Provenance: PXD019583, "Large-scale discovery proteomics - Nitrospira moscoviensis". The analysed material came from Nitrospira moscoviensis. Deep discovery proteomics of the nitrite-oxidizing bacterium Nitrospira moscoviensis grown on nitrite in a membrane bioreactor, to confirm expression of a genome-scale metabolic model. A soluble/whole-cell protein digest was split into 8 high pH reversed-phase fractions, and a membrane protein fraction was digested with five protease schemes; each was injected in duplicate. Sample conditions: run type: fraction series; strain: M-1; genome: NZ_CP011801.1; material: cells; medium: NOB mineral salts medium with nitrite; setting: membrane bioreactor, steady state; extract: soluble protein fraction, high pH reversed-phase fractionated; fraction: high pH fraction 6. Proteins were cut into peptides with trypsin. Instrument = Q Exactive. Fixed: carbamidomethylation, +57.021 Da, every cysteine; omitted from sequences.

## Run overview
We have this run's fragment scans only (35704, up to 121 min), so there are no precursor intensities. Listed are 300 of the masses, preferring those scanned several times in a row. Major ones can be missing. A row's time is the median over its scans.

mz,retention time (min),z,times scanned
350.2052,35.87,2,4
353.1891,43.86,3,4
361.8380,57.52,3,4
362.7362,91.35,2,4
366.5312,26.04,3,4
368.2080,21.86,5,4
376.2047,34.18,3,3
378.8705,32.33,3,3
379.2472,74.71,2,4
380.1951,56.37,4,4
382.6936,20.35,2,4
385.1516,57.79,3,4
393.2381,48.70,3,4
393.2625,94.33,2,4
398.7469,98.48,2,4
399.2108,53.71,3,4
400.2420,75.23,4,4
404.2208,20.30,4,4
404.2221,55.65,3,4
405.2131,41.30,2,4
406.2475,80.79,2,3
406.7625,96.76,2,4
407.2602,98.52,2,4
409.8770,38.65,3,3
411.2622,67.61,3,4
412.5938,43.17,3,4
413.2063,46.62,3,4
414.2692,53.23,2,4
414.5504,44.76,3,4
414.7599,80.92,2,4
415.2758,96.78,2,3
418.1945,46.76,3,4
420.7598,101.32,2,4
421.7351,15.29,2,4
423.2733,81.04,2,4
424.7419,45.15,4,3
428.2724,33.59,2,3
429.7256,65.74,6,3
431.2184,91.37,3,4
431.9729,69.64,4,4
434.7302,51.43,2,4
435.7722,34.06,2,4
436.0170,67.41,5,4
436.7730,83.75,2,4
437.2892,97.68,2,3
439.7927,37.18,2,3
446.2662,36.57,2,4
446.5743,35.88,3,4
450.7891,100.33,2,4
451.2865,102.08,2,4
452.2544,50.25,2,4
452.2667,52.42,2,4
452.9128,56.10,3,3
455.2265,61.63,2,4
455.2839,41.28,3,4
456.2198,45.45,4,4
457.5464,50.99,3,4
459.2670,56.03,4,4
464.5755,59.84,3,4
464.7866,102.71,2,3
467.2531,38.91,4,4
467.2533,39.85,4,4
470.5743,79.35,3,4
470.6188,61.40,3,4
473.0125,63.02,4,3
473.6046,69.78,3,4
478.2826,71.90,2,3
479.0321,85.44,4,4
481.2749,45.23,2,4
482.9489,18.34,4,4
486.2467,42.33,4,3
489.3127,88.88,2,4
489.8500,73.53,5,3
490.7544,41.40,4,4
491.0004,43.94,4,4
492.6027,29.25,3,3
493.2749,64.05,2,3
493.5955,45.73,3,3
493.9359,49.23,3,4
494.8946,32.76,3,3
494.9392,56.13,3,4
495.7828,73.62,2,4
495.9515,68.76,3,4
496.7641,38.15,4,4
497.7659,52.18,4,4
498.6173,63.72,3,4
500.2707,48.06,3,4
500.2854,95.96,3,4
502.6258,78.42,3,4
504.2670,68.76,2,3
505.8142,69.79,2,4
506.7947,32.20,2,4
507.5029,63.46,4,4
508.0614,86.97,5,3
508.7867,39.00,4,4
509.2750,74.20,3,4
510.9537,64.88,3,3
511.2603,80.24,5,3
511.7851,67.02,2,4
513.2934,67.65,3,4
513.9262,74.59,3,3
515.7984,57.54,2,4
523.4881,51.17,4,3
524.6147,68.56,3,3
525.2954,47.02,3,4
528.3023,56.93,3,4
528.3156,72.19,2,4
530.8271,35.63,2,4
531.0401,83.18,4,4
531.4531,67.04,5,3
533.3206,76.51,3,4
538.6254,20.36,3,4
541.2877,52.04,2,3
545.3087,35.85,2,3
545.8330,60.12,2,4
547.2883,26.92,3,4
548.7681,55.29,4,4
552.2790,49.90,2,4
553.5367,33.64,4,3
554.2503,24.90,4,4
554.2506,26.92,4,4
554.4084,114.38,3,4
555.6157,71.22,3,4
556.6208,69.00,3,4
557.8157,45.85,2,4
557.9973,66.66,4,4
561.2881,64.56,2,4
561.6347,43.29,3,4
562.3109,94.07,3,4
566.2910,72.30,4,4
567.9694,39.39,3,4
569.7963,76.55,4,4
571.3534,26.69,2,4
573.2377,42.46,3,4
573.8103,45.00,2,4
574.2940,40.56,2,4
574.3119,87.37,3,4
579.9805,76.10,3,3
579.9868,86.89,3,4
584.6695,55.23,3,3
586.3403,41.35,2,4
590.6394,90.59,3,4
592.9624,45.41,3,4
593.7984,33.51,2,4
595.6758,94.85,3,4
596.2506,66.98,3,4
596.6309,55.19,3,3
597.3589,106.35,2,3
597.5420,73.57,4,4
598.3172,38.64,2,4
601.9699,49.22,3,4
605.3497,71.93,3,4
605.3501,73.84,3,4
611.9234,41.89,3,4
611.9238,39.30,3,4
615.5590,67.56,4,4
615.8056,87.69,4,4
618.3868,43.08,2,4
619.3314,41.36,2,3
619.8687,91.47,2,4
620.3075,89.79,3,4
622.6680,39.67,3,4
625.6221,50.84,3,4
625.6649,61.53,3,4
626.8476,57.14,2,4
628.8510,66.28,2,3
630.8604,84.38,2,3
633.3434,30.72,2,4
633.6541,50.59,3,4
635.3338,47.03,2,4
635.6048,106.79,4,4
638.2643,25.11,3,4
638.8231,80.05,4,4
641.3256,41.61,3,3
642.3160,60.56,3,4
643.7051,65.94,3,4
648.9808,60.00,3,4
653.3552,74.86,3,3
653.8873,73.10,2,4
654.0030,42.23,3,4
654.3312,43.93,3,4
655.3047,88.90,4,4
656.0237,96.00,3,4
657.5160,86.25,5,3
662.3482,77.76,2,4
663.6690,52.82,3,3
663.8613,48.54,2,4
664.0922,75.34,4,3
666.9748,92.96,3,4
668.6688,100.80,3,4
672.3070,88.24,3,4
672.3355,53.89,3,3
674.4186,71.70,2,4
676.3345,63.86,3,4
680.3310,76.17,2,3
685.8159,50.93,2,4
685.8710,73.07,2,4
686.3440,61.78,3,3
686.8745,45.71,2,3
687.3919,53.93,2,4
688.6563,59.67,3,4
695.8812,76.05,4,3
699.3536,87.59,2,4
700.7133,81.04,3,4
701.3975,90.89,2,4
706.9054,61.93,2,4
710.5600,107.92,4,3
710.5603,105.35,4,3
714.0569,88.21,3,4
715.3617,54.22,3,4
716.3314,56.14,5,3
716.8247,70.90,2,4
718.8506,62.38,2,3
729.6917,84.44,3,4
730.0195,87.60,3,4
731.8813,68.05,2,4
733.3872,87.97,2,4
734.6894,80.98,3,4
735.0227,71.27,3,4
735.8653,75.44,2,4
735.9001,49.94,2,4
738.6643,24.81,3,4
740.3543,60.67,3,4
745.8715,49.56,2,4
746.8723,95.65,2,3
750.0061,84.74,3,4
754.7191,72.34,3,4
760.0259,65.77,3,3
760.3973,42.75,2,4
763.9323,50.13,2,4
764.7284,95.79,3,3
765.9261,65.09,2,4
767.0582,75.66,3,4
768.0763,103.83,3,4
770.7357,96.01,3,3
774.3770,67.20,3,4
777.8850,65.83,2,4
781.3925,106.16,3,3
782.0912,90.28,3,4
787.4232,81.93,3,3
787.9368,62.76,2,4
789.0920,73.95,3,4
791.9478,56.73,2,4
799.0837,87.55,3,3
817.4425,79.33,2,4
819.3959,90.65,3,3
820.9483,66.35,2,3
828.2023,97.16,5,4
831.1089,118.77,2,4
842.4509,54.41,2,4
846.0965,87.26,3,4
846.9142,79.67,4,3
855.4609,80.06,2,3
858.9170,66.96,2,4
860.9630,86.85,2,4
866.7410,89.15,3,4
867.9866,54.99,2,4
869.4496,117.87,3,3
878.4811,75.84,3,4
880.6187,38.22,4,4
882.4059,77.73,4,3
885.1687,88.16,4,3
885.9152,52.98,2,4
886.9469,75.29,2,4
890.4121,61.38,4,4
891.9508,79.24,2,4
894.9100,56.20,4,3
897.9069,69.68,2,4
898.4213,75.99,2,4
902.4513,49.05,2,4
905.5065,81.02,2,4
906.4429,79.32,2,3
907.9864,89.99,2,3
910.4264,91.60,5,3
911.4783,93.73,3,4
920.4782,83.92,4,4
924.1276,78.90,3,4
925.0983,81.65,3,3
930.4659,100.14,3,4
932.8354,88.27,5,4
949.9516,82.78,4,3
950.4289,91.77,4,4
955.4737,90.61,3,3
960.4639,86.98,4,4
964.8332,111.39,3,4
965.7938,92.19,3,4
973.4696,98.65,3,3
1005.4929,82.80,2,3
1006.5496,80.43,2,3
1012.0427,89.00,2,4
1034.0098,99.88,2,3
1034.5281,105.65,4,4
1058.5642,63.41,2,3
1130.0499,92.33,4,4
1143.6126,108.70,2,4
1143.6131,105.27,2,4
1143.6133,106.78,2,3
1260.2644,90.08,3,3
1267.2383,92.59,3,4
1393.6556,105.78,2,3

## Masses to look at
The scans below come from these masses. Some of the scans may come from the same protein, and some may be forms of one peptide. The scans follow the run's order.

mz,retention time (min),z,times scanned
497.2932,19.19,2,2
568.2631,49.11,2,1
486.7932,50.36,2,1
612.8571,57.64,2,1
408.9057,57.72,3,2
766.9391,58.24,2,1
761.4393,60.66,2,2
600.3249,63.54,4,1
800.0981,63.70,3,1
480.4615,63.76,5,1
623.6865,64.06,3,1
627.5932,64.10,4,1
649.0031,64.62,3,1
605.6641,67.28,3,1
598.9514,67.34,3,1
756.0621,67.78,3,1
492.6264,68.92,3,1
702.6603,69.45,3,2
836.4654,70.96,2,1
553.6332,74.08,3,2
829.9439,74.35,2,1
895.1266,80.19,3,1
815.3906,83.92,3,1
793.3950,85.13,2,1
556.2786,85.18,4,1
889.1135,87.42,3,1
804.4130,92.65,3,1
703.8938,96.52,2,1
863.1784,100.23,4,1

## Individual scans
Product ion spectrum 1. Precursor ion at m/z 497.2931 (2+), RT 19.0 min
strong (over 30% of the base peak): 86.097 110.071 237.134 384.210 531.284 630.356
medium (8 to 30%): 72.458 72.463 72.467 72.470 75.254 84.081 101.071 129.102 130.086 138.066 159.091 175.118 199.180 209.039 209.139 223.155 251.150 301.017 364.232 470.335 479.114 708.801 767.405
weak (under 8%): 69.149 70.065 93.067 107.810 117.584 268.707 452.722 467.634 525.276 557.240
ID: LLHVSPTAR (0.98)
Labelled peaks:
y1: 175.118
y5: 531.284
y6: 630.356
y7: 767.405
y7^2+: 384.210
b3: 364.232
a2: 199.180
internal HV-CO: 209.139
internal LH-CO: 223.155
internal HV: 237.134
internal LH: 251.150
Imm-P: 70.065
Imm-L/I: 86.097
Imm-H: 110.071

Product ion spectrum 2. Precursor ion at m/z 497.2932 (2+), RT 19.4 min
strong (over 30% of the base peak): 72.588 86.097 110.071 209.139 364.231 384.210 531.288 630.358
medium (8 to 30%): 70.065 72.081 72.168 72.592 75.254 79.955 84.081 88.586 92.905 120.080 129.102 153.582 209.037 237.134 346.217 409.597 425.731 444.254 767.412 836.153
Same precursor as scan 1 and at about the same time. The peaks in common include scan 1's b3, y5, y6, y7 and y7^2+.
ID: LLHVSPTAR (0.99)
Labelled peaks:
y4: 444.254
y5: 531.288
y6: 630.358
y7: 767.412
y7^2+: 384.210
b3: 364.231
internal HV-CO: 209.139
internal HV: 237.134
Imm-P: 70.065
Imm-V: 72.081
Imm-L/I: 86.097
Imm-H: 110.071

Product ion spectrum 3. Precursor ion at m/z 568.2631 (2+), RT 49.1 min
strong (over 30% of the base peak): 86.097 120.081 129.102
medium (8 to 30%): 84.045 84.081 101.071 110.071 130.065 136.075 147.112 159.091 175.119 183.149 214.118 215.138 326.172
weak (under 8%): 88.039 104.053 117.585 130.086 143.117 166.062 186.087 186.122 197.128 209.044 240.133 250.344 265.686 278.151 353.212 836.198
ID: KTSHM[Oxidation]DCIK (0.40); else something unlisted (0.60)
Labelled peaks:
y1: 147.112
y1-H2O: 129.102
y1-NH3: 130.086
Imm-K-NH3: 84.081
Imm-L/I: 86.097
Imm-D: 88.039
Imm-M: 104.053
Imm-H: 110.071

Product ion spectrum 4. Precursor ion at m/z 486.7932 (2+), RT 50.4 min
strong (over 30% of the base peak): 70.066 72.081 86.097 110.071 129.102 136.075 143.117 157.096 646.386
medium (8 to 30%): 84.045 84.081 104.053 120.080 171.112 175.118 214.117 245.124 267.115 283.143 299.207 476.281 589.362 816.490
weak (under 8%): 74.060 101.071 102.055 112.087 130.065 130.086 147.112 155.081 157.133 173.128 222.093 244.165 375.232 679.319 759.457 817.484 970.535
ID: GVGLGLTISR (0.99)
Labelled peaks:
y1: 175.118
y3: 375.232
y4: 476.281
y5: 589.362
y6: 646.386
y8: 816.490
b2: 157.096
b3: 214.117
y2-NH3: 245.124
a2: 129.102
internal GL-CO: 143.117
internal GL: 171.112
Imm-V: 72.081
Imm-T: 74.060
Imm-L/I: 86.097
Imm-R-NH3: 112.087

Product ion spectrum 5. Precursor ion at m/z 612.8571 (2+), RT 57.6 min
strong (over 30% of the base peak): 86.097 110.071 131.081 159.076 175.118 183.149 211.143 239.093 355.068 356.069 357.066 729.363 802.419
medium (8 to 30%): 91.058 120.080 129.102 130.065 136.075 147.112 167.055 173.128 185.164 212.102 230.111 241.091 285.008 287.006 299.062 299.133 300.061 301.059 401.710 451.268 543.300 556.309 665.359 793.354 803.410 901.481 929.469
ID: LPLVHVDLYR (0.99)
Labelled peaks:
y1: 175.118
y3: 451.268
y5: 665.359
y6: 802.419
y6^2+: 401.710
y7: 901.481
y9^2+: 556.309
b2: 211.143
a2: 183.149
Imm-L/I: 86.097
Imm-H: 110.071
Imm-Y: 136.075

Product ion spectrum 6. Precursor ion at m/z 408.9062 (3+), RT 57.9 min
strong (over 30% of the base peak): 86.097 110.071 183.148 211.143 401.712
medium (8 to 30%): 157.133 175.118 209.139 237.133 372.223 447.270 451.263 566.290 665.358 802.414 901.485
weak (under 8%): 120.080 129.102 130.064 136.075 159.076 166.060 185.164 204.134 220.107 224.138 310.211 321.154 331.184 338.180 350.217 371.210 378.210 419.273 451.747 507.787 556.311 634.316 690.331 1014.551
Same neutral mass as scan 5, at another charge and at about the same time. Recurring here: that scan's b2, y1, y3, y5, y6, y6^2+, y7 and y9^2+.
ID: LPLVHVDLYR (0.99)
Labelled peaks:
y1: 175.118
y2: 338.180
y3: 451.263
y4: 566.290
y5: 665.358
y6: 802.414
y6^2+: 401.712
y7: 901.485
y8^2+: 507.787
y9^2+: 556.311
y9^3+: 371.210
b2: 211.143
y2-NH3: 321.154
a2: 183.148
internal VH-CO: 209.139
internal VH: 237.133
internal PLV: 310.211
internal LVH: 350.217
internal PLVH: 447.270
Imm-L/I: 86.097
Imm-H: 110.071
Imm-Y: 136.075

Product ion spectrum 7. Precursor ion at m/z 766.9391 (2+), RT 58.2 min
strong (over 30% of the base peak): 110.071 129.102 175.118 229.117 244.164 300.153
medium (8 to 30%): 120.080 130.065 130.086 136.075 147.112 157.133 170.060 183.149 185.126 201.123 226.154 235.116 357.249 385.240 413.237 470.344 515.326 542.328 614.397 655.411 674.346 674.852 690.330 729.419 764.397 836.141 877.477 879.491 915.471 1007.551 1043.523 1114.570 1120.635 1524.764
ID: IDAILQSHLGQLPK (0.99)
Labelled peaks:
y1: 147.112
y2: 244.164
y3: 357.249
y5: 542.328
y6: 655.411
y8: 879.491
y9: 1007.551
y10: 1120.635
b2: 229.117
b3: 300.153
b4: 413.237
y1-H2O: 129.102
y1-NH3: 130.086
y2-H2O: 226.154
a2: 201.123
a4: 385.240
internal AI-CO: 157.133
internal AI: 185.126
Imm-H: 110.071

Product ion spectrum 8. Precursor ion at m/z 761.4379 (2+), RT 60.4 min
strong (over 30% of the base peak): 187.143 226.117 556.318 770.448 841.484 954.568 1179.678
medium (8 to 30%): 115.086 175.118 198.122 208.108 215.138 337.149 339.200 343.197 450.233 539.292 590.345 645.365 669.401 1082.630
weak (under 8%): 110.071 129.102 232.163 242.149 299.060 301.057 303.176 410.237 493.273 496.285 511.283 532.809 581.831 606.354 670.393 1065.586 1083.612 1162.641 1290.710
ID: TLQPQLATLPGVQR (0.99)
Labelled peaks:
y1: 175.118
y2: 303.176
y5: 556.318
y6: 669.401
y7: 770.448
y8: 841.484
y9: 954.568
y10: 1082.630
y11: 1179.678
y11^2+: 590.345
b2: 215.138
b3: 343.197
y5-NH3: 539.292
y10-H2O^2+: 532.809
y11-NH3^2+: 581.831
y12-NH3: 1290.710
y12-H2O^2+: 645.365
a2: 187.143
internal QP-CO: 198.122
internal QP: 226.117
internal LQ: 242.149
internal LQP: 339.200
internal PQLA: 410.237
internal PQLAT: 511.283

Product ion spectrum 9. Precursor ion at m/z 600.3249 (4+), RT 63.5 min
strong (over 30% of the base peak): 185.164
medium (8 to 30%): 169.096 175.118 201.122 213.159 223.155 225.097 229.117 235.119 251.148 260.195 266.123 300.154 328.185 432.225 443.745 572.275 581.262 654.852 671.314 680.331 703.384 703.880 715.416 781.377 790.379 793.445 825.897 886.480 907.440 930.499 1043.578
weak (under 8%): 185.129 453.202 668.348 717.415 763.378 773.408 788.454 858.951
ID: LVDLSHQVTPHQIHDAAYLLK (0.90)
Labelled peaks:
y2: 260.195
y7: 793.445
y8: 930.499
y9: 1043.578
y11^2+: 654.852
y12^2+: 703.384
b2: 213.159
b3: 328.185
y15-NH3^2+: 858.951
a2: 185.164
y12^2+ isotope: 703.880

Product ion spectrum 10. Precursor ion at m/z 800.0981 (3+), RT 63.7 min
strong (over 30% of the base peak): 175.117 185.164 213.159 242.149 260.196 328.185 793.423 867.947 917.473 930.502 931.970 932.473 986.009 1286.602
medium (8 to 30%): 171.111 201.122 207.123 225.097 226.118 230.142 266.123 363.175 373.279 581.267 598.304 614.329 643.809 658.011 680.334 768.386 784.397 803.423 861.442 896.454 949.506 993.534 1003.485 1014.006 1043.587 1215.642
The same neutral mass as scan 9, at another charge and at about the same time. Recurring here: that scan's b2, b3, y2, y8 and y9.
ID: LVDLSHQVTPHQIHDAAYLLK (0.99)
Labelled peaks:
y2: 260.196
y3: 373.279
y8: 930.502
y9: 1043.587
b2: 213.159
b3: 328.185
b7: 793.423
b9: 993.534
b11^2+: 614.329
b14^2+: 803.423
b16^2+: 896.454
b17^2+: 931.970
a2: 185.164
internal LS: 201.122
internal SH: 225.097
internal QI: 242.149
internal HQ: 266.123
internal PHQ: 363.175
b17^2+ isotope: 932.473

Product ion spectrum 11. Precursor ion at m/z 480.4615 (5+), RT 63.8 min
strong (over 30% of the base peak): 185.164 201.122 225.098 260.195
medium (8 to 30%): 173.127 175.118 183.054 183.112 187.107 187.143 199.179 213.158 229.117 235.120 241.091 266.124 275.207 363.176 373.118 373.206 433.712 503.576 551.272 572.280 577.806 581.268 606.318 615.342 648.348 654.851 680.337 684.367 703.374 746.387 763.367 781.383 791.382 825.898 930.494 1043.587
Same neutral mass as scan 9, at another charge and at about the same time. Recurring here: scan 9's b2, y2, y8, y9, y11^2+ and y12^2+.
ID: LVDLSHQVTPHQIHDAAYLLK (0.90)
Labelled peaks:
y2: 260.195
y3^2+: 187.143
y8: 930.494
y9: 1043.587
y11^2+: 654.851
y12^2+: 703.374
b2: 213.158
y10-NH3^2+: 577.806
a2: 185.164
internal PHQ: 363.176

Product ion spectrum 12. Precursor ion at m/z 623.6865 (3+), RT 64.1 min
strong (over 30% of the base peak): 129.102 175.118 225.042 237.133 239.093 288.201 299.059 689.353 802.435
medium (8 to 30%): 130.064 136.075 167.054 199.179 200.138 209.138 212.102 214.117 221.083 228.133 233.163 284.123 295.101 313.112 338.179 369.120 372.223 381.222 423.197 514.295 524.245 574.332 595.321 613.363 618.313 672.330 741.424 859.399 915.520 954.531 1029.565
ID: TKGNLVQVNLLANTDLR (0.99)
Labelled peaks:
y1: 175.118
y2: 288.201
y5: 618.313
y6: 689.353
y7: 802.435
y8: 915.520
y9: 1029.565
b5: 514.295
b6: 613.363
b7: 741.424
b9: 954.531
y6-NH3: 672.330
internal NL-CO: 200.138
internal VN: 214.117
internal NL: 228.133

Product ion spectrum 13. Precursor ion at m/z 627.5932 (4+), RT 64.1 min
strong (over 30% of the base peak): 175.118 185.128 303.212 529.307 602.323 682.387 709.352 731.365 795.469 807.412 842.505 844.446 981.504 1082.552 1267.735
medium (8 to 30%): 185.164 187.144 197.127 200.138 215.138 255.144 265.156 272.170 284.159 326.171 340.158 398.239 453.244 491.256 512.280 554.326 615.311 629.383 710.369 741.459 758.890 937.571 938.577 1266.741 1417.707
ID: IKTPGGQLVPVSTFTHIETGTAPR (0.99)
Labelled peaks:
y1: 175.118
y2: 272.170
y6: 602.323
y7: 731.365
y8: 844.446
y9: 981.504
y9^2+: 491.256
y10: 1082.552
y11^2+: 615.311
y13: 1417.707
y13^2+: 709.352
y14^2+: 758.890
y15^2+: 807.412
b6: 554.326
b7: 682.387
b8: 795.469
b8^2+: 398.239
y2-NH3: 255.144
internal VP: 197.127
internal PVS: 284.159
internal PGGQ: 340.158
internal PGGQL: 453.244
Looks chimeric with: LALSVKPDLVTLVPEKR, 3+, precursor 626.72. Ions: b2 185.128, y2 303.212, y4 529.307, y6 741.459, y7 842.505, b9 937.571, y11 1266.741

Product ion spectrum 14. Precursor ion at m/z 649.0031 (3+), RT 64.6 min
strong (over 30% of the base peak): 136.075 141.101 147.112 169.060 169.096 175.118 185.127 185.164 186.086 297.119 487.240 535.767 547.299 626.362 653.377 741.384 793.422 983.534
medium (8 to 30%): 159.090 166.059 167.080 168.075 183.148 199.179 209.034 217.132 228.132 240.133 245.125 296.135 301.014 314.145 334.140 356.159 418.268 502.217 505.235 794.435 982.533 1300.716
ID: QGQPAYGFLLQDHAGTLK selected as M+1 (0.90)
Labelled peaks:
y1: 147.112
y4: 418.268
y6: 626.362
y7: 741.384
y9: 982.533
b2: 186.086
b3: 314.145
b2-H2O: 168.075
b2-NH3: 169.060
b3-H2O: 296.135
b3-NH3: 297.119
Imm-Y: 136.075
y9 isotope: 983.534

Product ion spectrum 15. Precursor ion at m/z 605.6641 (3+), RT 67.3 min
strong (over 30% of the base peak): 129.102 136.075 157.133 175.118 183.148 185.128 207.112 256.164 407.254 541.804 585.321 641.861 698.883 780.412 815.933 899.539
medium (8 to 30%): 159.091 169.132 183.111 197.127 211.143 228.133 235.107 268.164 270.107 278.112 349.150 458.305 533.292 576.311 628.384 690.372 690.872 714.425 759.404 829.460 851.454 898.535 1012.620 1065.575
ID: LAAYNLSPGDVQAALRR (0.99)
Labelled peaks:
y1: 175.118
y7^2+: 407.254
y10^2+: 541.804
y11^2+: 585.321
y12^2+: 641.861
y13^2+: 698.883
y14^2+: 780.412
y15^2+: 815.933
y16^2+: 851.454
b2: 185.128
b3: 256.164
y10-NH3: 1065.575
y10-NH3^2+: 533.292
y11-H2O^2+: 576.311
y13-NH3^2+: 690.372
a2: 157.133
internal AY-CO: 207.112
internal NL: 228.133
internal AY: 235.107
internal PGD: 270.107
internal YN: 278.112
internal AYN: 349.150
Imm-Y: 136.075
y13-NH3^2+ isotope: 690.872

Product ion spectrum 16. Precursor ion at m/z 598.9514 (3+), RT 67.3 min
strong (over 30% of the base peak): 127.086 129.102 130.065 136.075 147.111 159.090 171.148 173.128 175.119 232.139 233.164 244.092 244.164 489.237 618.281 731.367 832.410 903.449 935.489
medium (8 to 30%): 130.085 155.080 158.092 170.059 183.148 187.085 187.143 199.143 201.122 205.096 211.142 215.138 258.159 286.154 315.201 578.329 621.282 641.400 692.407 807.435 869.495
ID: VWDQFSQATLEQEGR selected as M+1 (0.98)
Labelled peaks:
y1: 175.119
y2: 232.139
y4: 489.237
y5: 618.281
y6: 731.367
y7: 832.410
y8: 903.449
b2: 286.154
y1-NH3: 158.092
a2: 258.159
Imm-W: 159.090

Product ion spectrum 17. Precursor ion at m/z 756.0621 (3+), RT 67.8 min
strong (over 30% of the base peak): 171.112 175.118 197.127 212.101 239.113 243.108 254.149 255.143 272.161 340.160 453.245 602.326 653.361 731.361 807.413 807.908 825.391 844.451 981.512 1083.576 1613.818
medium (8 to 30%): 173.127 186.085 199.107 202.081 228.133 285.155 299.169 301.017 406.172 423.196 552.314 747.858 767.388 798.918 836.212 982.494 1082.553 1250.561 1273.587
Against scan 13, this peptide measures about 241.18 Da lighter. The peaks in common include that scan's y1, y6, y7, y8, y9, y10 and y15^2+.
ID: TPGGQLVPVSTFTHIETGTAPR (0.90)
Labelled peaks:
y1: 175.118
y6: 602.326
y7: 731.361
y8: 844.451
y9: 981.512
y10: 1082.553
y15: 1613.818
y15^2+: 807.413
b2: 199.107
b7: 653.361
y2-NH3: 255.143
b5-H2O: 423.196
a2: 171.112
a3: 228.133
internal GQ: 186.085
internal VP: 197.127
internal PGG: 212.101
internal TH: 239.113
internal GGQ: 243.108
internal GQL: 299.169
internal PGGQ: 340.160
internal PGGQL: 453.245
internal PGGQLV: 552.314
y15^2+ isotope: 807.908

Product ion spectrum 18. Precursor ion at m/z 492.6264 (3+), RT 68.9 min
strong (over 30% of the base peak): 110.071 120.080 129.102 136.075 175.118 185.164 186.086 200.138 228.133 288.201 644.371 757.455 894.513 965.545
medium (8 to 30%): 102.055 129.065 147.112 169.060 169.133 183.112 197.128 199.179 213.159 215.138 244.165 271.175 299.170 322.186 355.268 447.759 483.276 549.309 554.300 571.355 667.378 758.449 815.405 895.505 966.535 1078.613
ID: LVGQLAGGILHEIR (0.99)
Labelled peaks:
y1: 175.118
y2: 288.201
y4: 554.300
y5: 667.378
y8: 894.513
y8^2+: 447.759
y9: 965.545
y9^2+: 483.276
b2: 213.159
y2-NH3: 271.175
a2: 185.164
internal AGG: 186.086
internal GGI: 228.133
internal GQL: 299.170
Imm-E: 102.055
Imm-H: 110.071

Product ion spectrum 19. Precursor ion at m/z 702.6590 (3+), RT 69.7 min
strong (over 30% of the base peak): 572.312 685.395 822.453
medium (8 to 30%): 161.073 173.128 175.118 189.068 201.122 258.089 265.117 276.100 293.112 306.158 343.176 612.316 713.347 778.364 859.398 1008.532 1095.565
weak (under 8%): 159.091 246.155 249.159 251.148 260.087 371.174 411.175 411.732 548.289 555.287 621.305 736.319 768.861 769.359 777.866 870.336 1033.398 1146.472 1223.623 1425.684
ID: GMSLYESDGASWHLPTQAR (0.99)
Labelled peaks:
y1: 175.118
y2: 246.155
y5: 572.312
y6: 685.395
y7: 822.453
y7^2+: 411.732
y8: 1008.532
y9: 1095.565
y9^2+: 548.289
y11: 1223.623
y11^2+: 612.316
y13: 1425.684
y13^2+: 713.347
y14^2+: 777.866
y15^2+: 859.398
b2: 189.068
b3: 276.100
y5-NH3: 555.287
y14-H2O^2+: 768.861
y14-NH3^2+: 769.359
b3-H2O: 258.089
b4-H2O: 371.174
a2: 161.073
internal SL-CO: 173.128
internal SL: 201.122
internal HL: 251.148
internal SDG: 260.087
internal YE-CO: 265.117
internal YE: 293.112
internal SWH: 411.175
Imm-W: 159.091
y14^2+ isotope: 778.364

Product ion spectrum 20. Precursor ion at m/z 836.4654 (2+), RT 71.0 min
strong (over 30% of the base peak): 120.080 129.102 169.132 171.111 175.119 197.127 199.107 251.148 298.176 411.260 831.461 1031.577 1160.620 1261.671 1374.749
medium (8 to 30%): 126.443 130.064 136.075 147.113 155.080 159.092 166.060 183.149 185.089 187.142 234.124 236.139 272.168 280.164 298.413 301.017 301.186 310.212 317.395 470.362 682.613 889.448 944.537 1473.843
ID: TPVLTESLNTLQTVR (0.99)
Labelled peaks:
y1: 175.119
y7: 831.461
y8: 944.537
y9: 1031.577
y10: 1160.620
y11: 1261.671
y12: 1374.749
y13: 1473.843
b2: 199.107
b3: 298.176
b4: 411.260
b3-H2O: 280.164
a2: 171.111
internal PV-CO: 169.132
internal PV: 197.127
internal PVL: 310.212

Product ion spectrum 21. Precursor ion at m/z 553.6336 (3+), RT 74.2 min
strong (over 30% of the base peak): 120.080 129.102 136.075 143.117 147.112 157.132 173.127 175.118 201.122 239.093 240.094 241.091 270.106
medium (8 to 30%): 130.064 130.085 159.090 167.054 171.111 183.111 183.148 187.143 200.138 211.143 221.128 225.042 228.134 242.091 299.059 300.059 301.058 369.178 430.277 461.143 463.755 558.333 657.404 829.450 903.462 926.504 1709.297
ID: LAAYNLSPGDVQAALR (0.90)
Labelled peaks:
y1: 175.118
y4: 430.277
y5: 558.333
y6: 657.404
y8: 829.450
y9: 926.504
y9^2+: 463.755
a2: 157.132
internal PGD: 270.106
internal PGDV: 369.178
Imm-Y: 136.075

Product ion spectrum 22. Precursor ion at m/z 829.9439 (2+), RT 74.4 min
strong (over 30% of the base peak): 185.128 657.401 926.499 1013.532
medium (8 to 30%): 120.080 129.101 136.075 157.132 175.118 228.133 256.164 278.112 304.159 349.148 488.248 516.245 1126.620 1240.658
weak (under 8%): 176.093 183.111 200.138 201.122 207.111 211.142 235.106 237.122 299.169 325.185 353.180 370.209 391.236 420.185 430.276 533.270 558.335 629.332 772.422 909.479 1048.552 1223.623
The same neutral mass as scan 21, in a different charge state and at about the same time. The peaks in common include that scan's y1, y4, y5, y6 and y9.
ID: LAAYNLSPGDVQAALR (0.99)
Labelled peaks:
y1: 175.118
y4: 430.276
y5: 558.335
y6: 657.401
y7: 772.422
y9: 926.499
y10: 1013.532
y11: 1126.620
y12: 1240.658
b2: 185.128
b3: 256.164
b5: 533.270
y9-NH3: 909.479
y12-NH3: 1223.623
b5-NH3: 516.245
b6-NH3: 629.332
a2: 157.132
internal LS-H2O: 183.111
internal NL-CO: 200.138
internal LS: 201.122
internal AY-CO: 207.111
internal NL: 228.133
internal AY: 235.106
internal YN: 278.112
internal VQA: 299.169
internal AYN: 349.148
internal VQAA: 370.209
internal AAYN: 420.185
Imm-Y: 136.075

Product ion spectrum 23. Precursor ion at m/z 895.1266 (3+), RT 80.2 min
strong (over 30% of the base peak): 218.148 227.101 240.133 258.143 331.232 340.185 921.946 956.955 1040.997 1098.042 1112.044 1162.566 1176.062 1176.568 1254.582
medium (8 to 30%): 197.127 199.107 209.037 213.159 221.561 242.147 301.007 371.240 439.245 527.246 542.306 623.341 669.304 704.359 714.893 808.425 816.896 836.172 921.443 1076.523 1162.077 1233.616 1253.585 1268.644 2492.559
ID: YRLEAEGATFDGRDLFAPAAAQLAK selected as M+2 (0.90)
Labelled peaks:
y2: 218.148
y3: 331.232
y14^2+: 714.893
b11: 1253.585
b16^2+: 921.443
b17^2+: 956.955
b19^2+: 1040.997
b20^2+: 1076.523
b21^2+: 1112.044
b22^2+: 1176.062
y11-NH3^2+: 542.306
internal APA: 240.133
b16^2+ isotope: 921.946
b22^2+ isotope: 1176.568
b11 isotope: 1254.582

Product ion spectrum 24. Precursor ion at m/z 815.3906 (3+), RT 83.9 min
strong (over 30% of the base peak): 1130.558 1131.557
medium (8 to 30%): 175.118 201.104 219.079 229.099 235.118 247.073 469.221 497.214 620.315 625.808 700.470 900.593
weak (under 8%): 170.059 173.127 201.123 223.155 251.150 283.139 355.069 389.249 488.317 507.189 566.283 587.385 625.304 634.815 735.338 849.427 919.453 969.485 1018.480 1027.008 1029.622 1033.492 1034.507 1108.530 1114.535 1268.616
ID: none found

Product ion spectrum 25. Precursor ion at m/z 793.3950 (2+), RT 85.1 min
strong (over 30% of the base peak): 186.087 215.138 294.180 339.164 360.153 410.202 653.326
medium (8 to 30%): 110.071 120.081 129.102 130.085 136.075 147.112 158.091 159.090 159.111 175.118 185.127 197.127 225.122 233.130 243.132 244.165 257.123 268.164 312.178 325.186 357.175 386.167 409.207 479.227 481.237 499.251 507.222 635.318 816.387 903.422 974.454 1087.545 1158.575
ID: EINAALASYPFDFK (0.99)
Labelled peaks:
y1: 147.112
y2: 294.180
y3: 409.207
y5: 653.326
y6: 816.387
y7: 903.422
y8: 974.454
y9: 1087.545
y10: 1158.575
b2: 243.132
b3: 357.175
b5: 499.251
y1-H2O: 129.102
y1-NH3: 130.085
y5-H2O: 635.318
b2-H2O: 225.122
b3-H2O: 339.164
b4-H2O: 410.202
b5-H2O: 481.237
a2: 215.138
internal NA-CO: 158.091
internal AL: 185.127
internal NA: 186.087
internal NAA: 257.123
internal PFD: 360.153
internal PFDF: 507.222
Imm-F: 120.081
Imm-Y: 136.075

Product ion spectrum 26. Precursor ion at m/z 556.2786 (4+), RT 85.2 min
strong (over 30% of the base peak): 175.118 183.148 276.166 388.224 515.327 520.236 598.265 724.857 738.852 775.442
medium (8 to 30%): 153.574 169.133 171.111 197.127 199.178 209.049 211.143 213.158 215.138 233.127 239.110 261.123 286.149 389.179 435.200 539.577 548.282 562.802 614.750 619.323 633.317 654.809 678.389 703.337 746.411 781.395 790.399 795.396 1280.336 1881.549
ID: RSFEFRPCDLPALLEDTR (0.90)
Labelled peaks:
y1: 175.118
y2: 276.166
y4: 520.236
y5: 633.317
b9^2+: 598.265
b10^2+: 654.809
b11^2+: 703.337
b12^2+: 738.852
b13^2+: 795.396
y10-H2O^2+: 562.802

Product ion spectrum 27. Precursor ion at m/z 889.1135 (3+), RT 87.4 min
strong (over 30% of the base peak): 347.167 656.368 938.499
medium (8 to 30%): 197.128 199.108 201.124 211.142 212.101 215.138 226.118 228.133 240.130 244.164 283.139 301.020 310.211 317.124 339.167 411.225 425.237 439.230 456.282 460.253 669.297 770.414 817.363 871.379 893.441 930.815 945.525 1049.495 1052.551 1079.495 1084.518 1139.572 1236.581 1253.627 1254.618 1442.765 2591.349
ID: unassigned
A peptide near this m/z would explain some peaks: AVGVNMNMAPVLDVNSNPANPVIGDR, 3+, precursor 888.78. Ions: b3 228.133, y3 347.167, y4 460.253, y6 656.368, y7 770.414, y9 938.499, y10 1052.551, y12 1253.627

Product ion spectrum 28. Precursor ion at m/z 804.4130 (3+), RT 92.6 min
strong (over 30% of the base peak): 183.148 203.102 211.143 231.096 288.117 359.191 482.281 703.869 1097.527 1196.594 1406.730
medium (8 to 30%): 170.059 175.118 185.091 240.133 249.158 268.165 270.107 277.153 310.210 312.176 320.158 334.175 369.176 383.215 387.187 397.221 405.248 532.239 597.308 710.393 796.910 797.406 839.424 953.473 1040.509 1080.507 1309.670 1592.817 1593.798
ID: TEGVYLGVWPLVGSNEIDVAHR (0.99)
Labelled peaks:
y1: 175.118
y2: 312.176
y3: 383.215
y4: 482.281
y5: 597.308
y6: 710.393
y7: 839.424
y8: 953.473
y9: 1040.509
y10: 1097.527
y11: 1196.594
y12: 1309.670
y13: 1406.730
y13^2+: 703.869
y14: 1592.817
y14^2+: 796.910
b2: 231.096
b3: 288.117
b4: 387.187
y10-NH3: 1080.507
b3-H2O: 270.107
b4-H2O: 369.176
b5-H2O: 532.239
a2: 203.102
a4: 359.191
internal PL-CO: 183.148
internal PL: 211.143
internal YL-CO: 249.158
internal YL: 277.153
internal PLV: 310.210
internal GVY: 320.158
internal YLG: 334.175
internal WPL: 397.221
y14^2+ isotope: 797.406

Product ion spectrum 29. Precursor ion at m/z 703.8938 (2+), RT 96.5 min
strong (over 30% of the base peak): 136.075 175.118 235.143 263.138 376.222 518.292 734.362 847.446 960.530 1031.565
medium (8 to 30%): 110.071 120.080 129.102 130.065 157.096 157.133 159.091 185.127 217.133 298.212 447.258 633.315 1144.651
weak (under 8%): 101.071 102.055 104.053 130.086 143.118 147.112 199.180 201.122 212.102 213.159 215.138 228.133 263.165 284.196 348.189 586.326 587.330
ID: YVLAILTDLTER (0.99)
Labelled peaks:
y1: 175.118
y4: 518.292
y5: 633.315
y6: 734.362
y7: 847.446
y8: 960.530
y9: 1031.565
y10: 1144.651
b2: 263.138
b3: 376.222
b4: 447.258
a2: 235.143
internal LA-CO: 157.133
internal LA: 185.127
internal VL: 213.159
internal LT: 215.138
internal VLA: 284.196
internal LAI: 298.212
Imm-E: 102.055
Imm-Y: 136.075

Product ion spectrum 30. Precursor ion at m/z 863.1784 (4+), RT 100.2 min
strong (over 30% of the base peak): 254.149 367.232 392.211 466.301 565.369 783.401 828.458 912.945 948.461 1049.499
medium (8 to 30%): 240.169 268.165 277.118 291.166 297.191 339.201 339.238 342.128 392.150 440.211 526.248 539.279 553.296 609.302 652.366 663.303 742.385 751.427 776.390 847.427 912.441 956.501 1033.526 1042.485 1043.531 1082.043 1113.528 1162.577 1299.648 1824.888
ID: GEPGVIVVFEDSGPGIAPEDLAHIHEPFFTSGK selected as M+1 (0.99)
Labelled peaks:
y3: 291.166
y4: 392.211
y5: 539.279
y7: 783.401
y8: 912.441
y9: 1049.499
y10: 1162.577
y11: 1299.648
y13^2+: 742.385
y16: 1824.888
y16^2+: 912.945
y17^2+: 948.461
y19^2+: 1033.526
y20^2+: 1082.043
b5: 440.211
b6: 553.296
b7: 652.366
b8: 751.427
internal PGV: 254.149
internal PGI: 268.165
internal FE: 277.118
internal PGIA: 339.201
internal PED: 342.128
internal PGVI: 367.232
internal PGVIV: 466.301
internal PEDLA: 526.248
internal PGVIVV: 565.369
internal PEDLAH: 663.303

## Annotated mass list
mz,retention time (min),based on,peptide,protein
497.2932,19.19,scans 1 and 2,LLHVSPTAR,tRNA threonylcarbamoyladenosine biosynthesis protein TsaE (A0A0K2GIT3)
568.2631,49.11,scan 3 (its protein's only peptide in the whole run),KTSHM[Oxidation]DCIK (only a guess),"TF of Bos taurus, a contaminant, if the peptide is right (rests on one peptide)"
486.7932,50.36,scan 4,GVGLGLTISR,histidine kinase (A0A0K2GFP7)
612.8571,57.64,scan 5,LPLVHVDLYR,tRNA threonylcarbamoyladenosine biosynthesis protein TsaE (A0A0K2GIT3)
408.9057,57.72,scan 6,LPLVHVDLYR,tRNA threonylcarbamoyladenosine biosynthesis protein TsaE (A0A0K2GIT3)
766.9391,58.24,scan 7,IDAILQSHLGQLPK,histidine kinase (A0A0K2GFP7)
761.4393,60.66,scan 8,TLQPQLATLPGVQR,Multidrug efflux system protein (A0A0K2G680)
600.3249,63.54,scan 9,LVDLSHQVTPHQIHDAAYLLK,Adenosyl-chloride synthase (A0A0K2GGF8)
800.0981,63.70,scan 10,LVDLSHQVTPHQIHDAAYLLK,Adenosyl-chloride synthase (A0A0K2GGF8)
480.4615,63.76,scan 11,LVDLSHQVTPHQIHDAAYLLK,Adenosyl-chloride synthase (A0A0K2GGF8)
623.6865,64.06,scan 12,TKGNLVQVNLLANTDLR,Multidrug efflux system protein (A0A0K2G680)
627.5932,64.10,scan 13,IKTPGGQLVPVSTFTHIETGTAPR,Multidrug efflux system protein (A0A0K2G680)
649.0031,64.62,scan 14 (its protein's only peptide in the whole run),QGQPAYGFLLQDHAGTLK selected as M+1,Uncharacterized protein (A0A0K2GDM3) (rests on one peptide)
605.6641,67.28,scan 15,LAAYNLSPGDVQAALRR,Multidrug efflux system protein (A0A0K2G680)
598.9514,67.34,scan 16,VWDQFSQATLEQEGR selected as M+1,DHHA1 domain-containing protein (A0A0K2GI92)
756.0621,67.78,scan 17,TPGGQLVPVSTFTHIETGTAPR,Multidrug efflux system protein (A0A0K2G680)
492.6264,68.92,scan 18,LVGQLAGGILHEIR,histidine kinase (A0A0K2GFP7)
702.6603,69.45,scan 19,GMSLYESDGASWHLPTQAR,rfaEa
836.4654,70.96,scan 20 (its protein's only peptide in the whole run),TPVLTESLNTLQTVR,rpoD (rests on one peptide)
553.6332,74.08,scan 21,LAAYNLSPGDVQAALR,Multidrug efflux system protein (A0A0K2G680)
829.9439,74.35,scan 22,LAAYNLSPGDVQAALR,Multidrug efflux system protein (A0A0K2G680)
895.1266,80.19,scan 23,YRLEAEGATFDGRDLFAPAAAQLAK selected as M+2,Adenosyl-chloride synthase (A0A0K2GGF8)
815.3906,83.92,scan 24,unknown,-
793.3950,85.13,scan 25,EINAALASYPFDFK,DHHA1 domain-containing protein (A0A0K2GI92)
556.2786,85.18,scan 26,RSFEFRPCDLPALLEDTR,histidine kinase (A0A0K2GFP7)
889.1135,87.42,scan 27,unknown,-
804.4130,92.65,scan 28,TEGVYLGVWPLVGSNEIDVAHR,Multidrug efflux system protein (A0A0K2G680)
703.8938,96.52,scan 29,YVLAILTDLTER,histidine kinase (A0A0K2GFP7)
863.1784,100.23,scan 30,GEPGVIVVFEDSGPGIAPEDLAHIHEPFFTSGK selected as M+1,histidine kinase (A0A0K2GFP7)

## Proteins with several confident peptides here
- Scans 1, 2, 5 and 6: 2 peptides of tRNA threonylcarbamoyladenosine biosynthesis protein TsaE (NITMOv2_4472, A0A0K2GIT3). These scans cover residues 99-108 and 151-159 of its 196 residues.
- Scans 4, 7, 18, 26, 29 and 30: 6 peptides of histidine kinase (NITMOv2_3002, A0A0K2GFP7). These scans cover residues 420-431, 446-459, 496-527, 591-623 and 626-635 of its 667 residues.
- Scans 8, 12, 13, 15, 17, 21, 22 and 28: 7 peptides of Multidrug efflux system protein (NITMOv2_0022, A0A0K2G680). These scans cover residues 162-175, 195-211, 221-237, 279-300 and 763-786 of its 1031 residues.
- Scans 9, 10, 11 and 23: 2 peptides of Adenosyl-chloride synthase (NITMOv2_3319, A0A0K2GGF8). These scans cover residues 37-57 and 121-145 of its 266 residues.
- Scans 16 and 25: 2 peptides of DHHA1 domain-containing protein (NITMOv2_4288, A0A0K2GI92). These scans cover residues 145-173 of its 291 residues.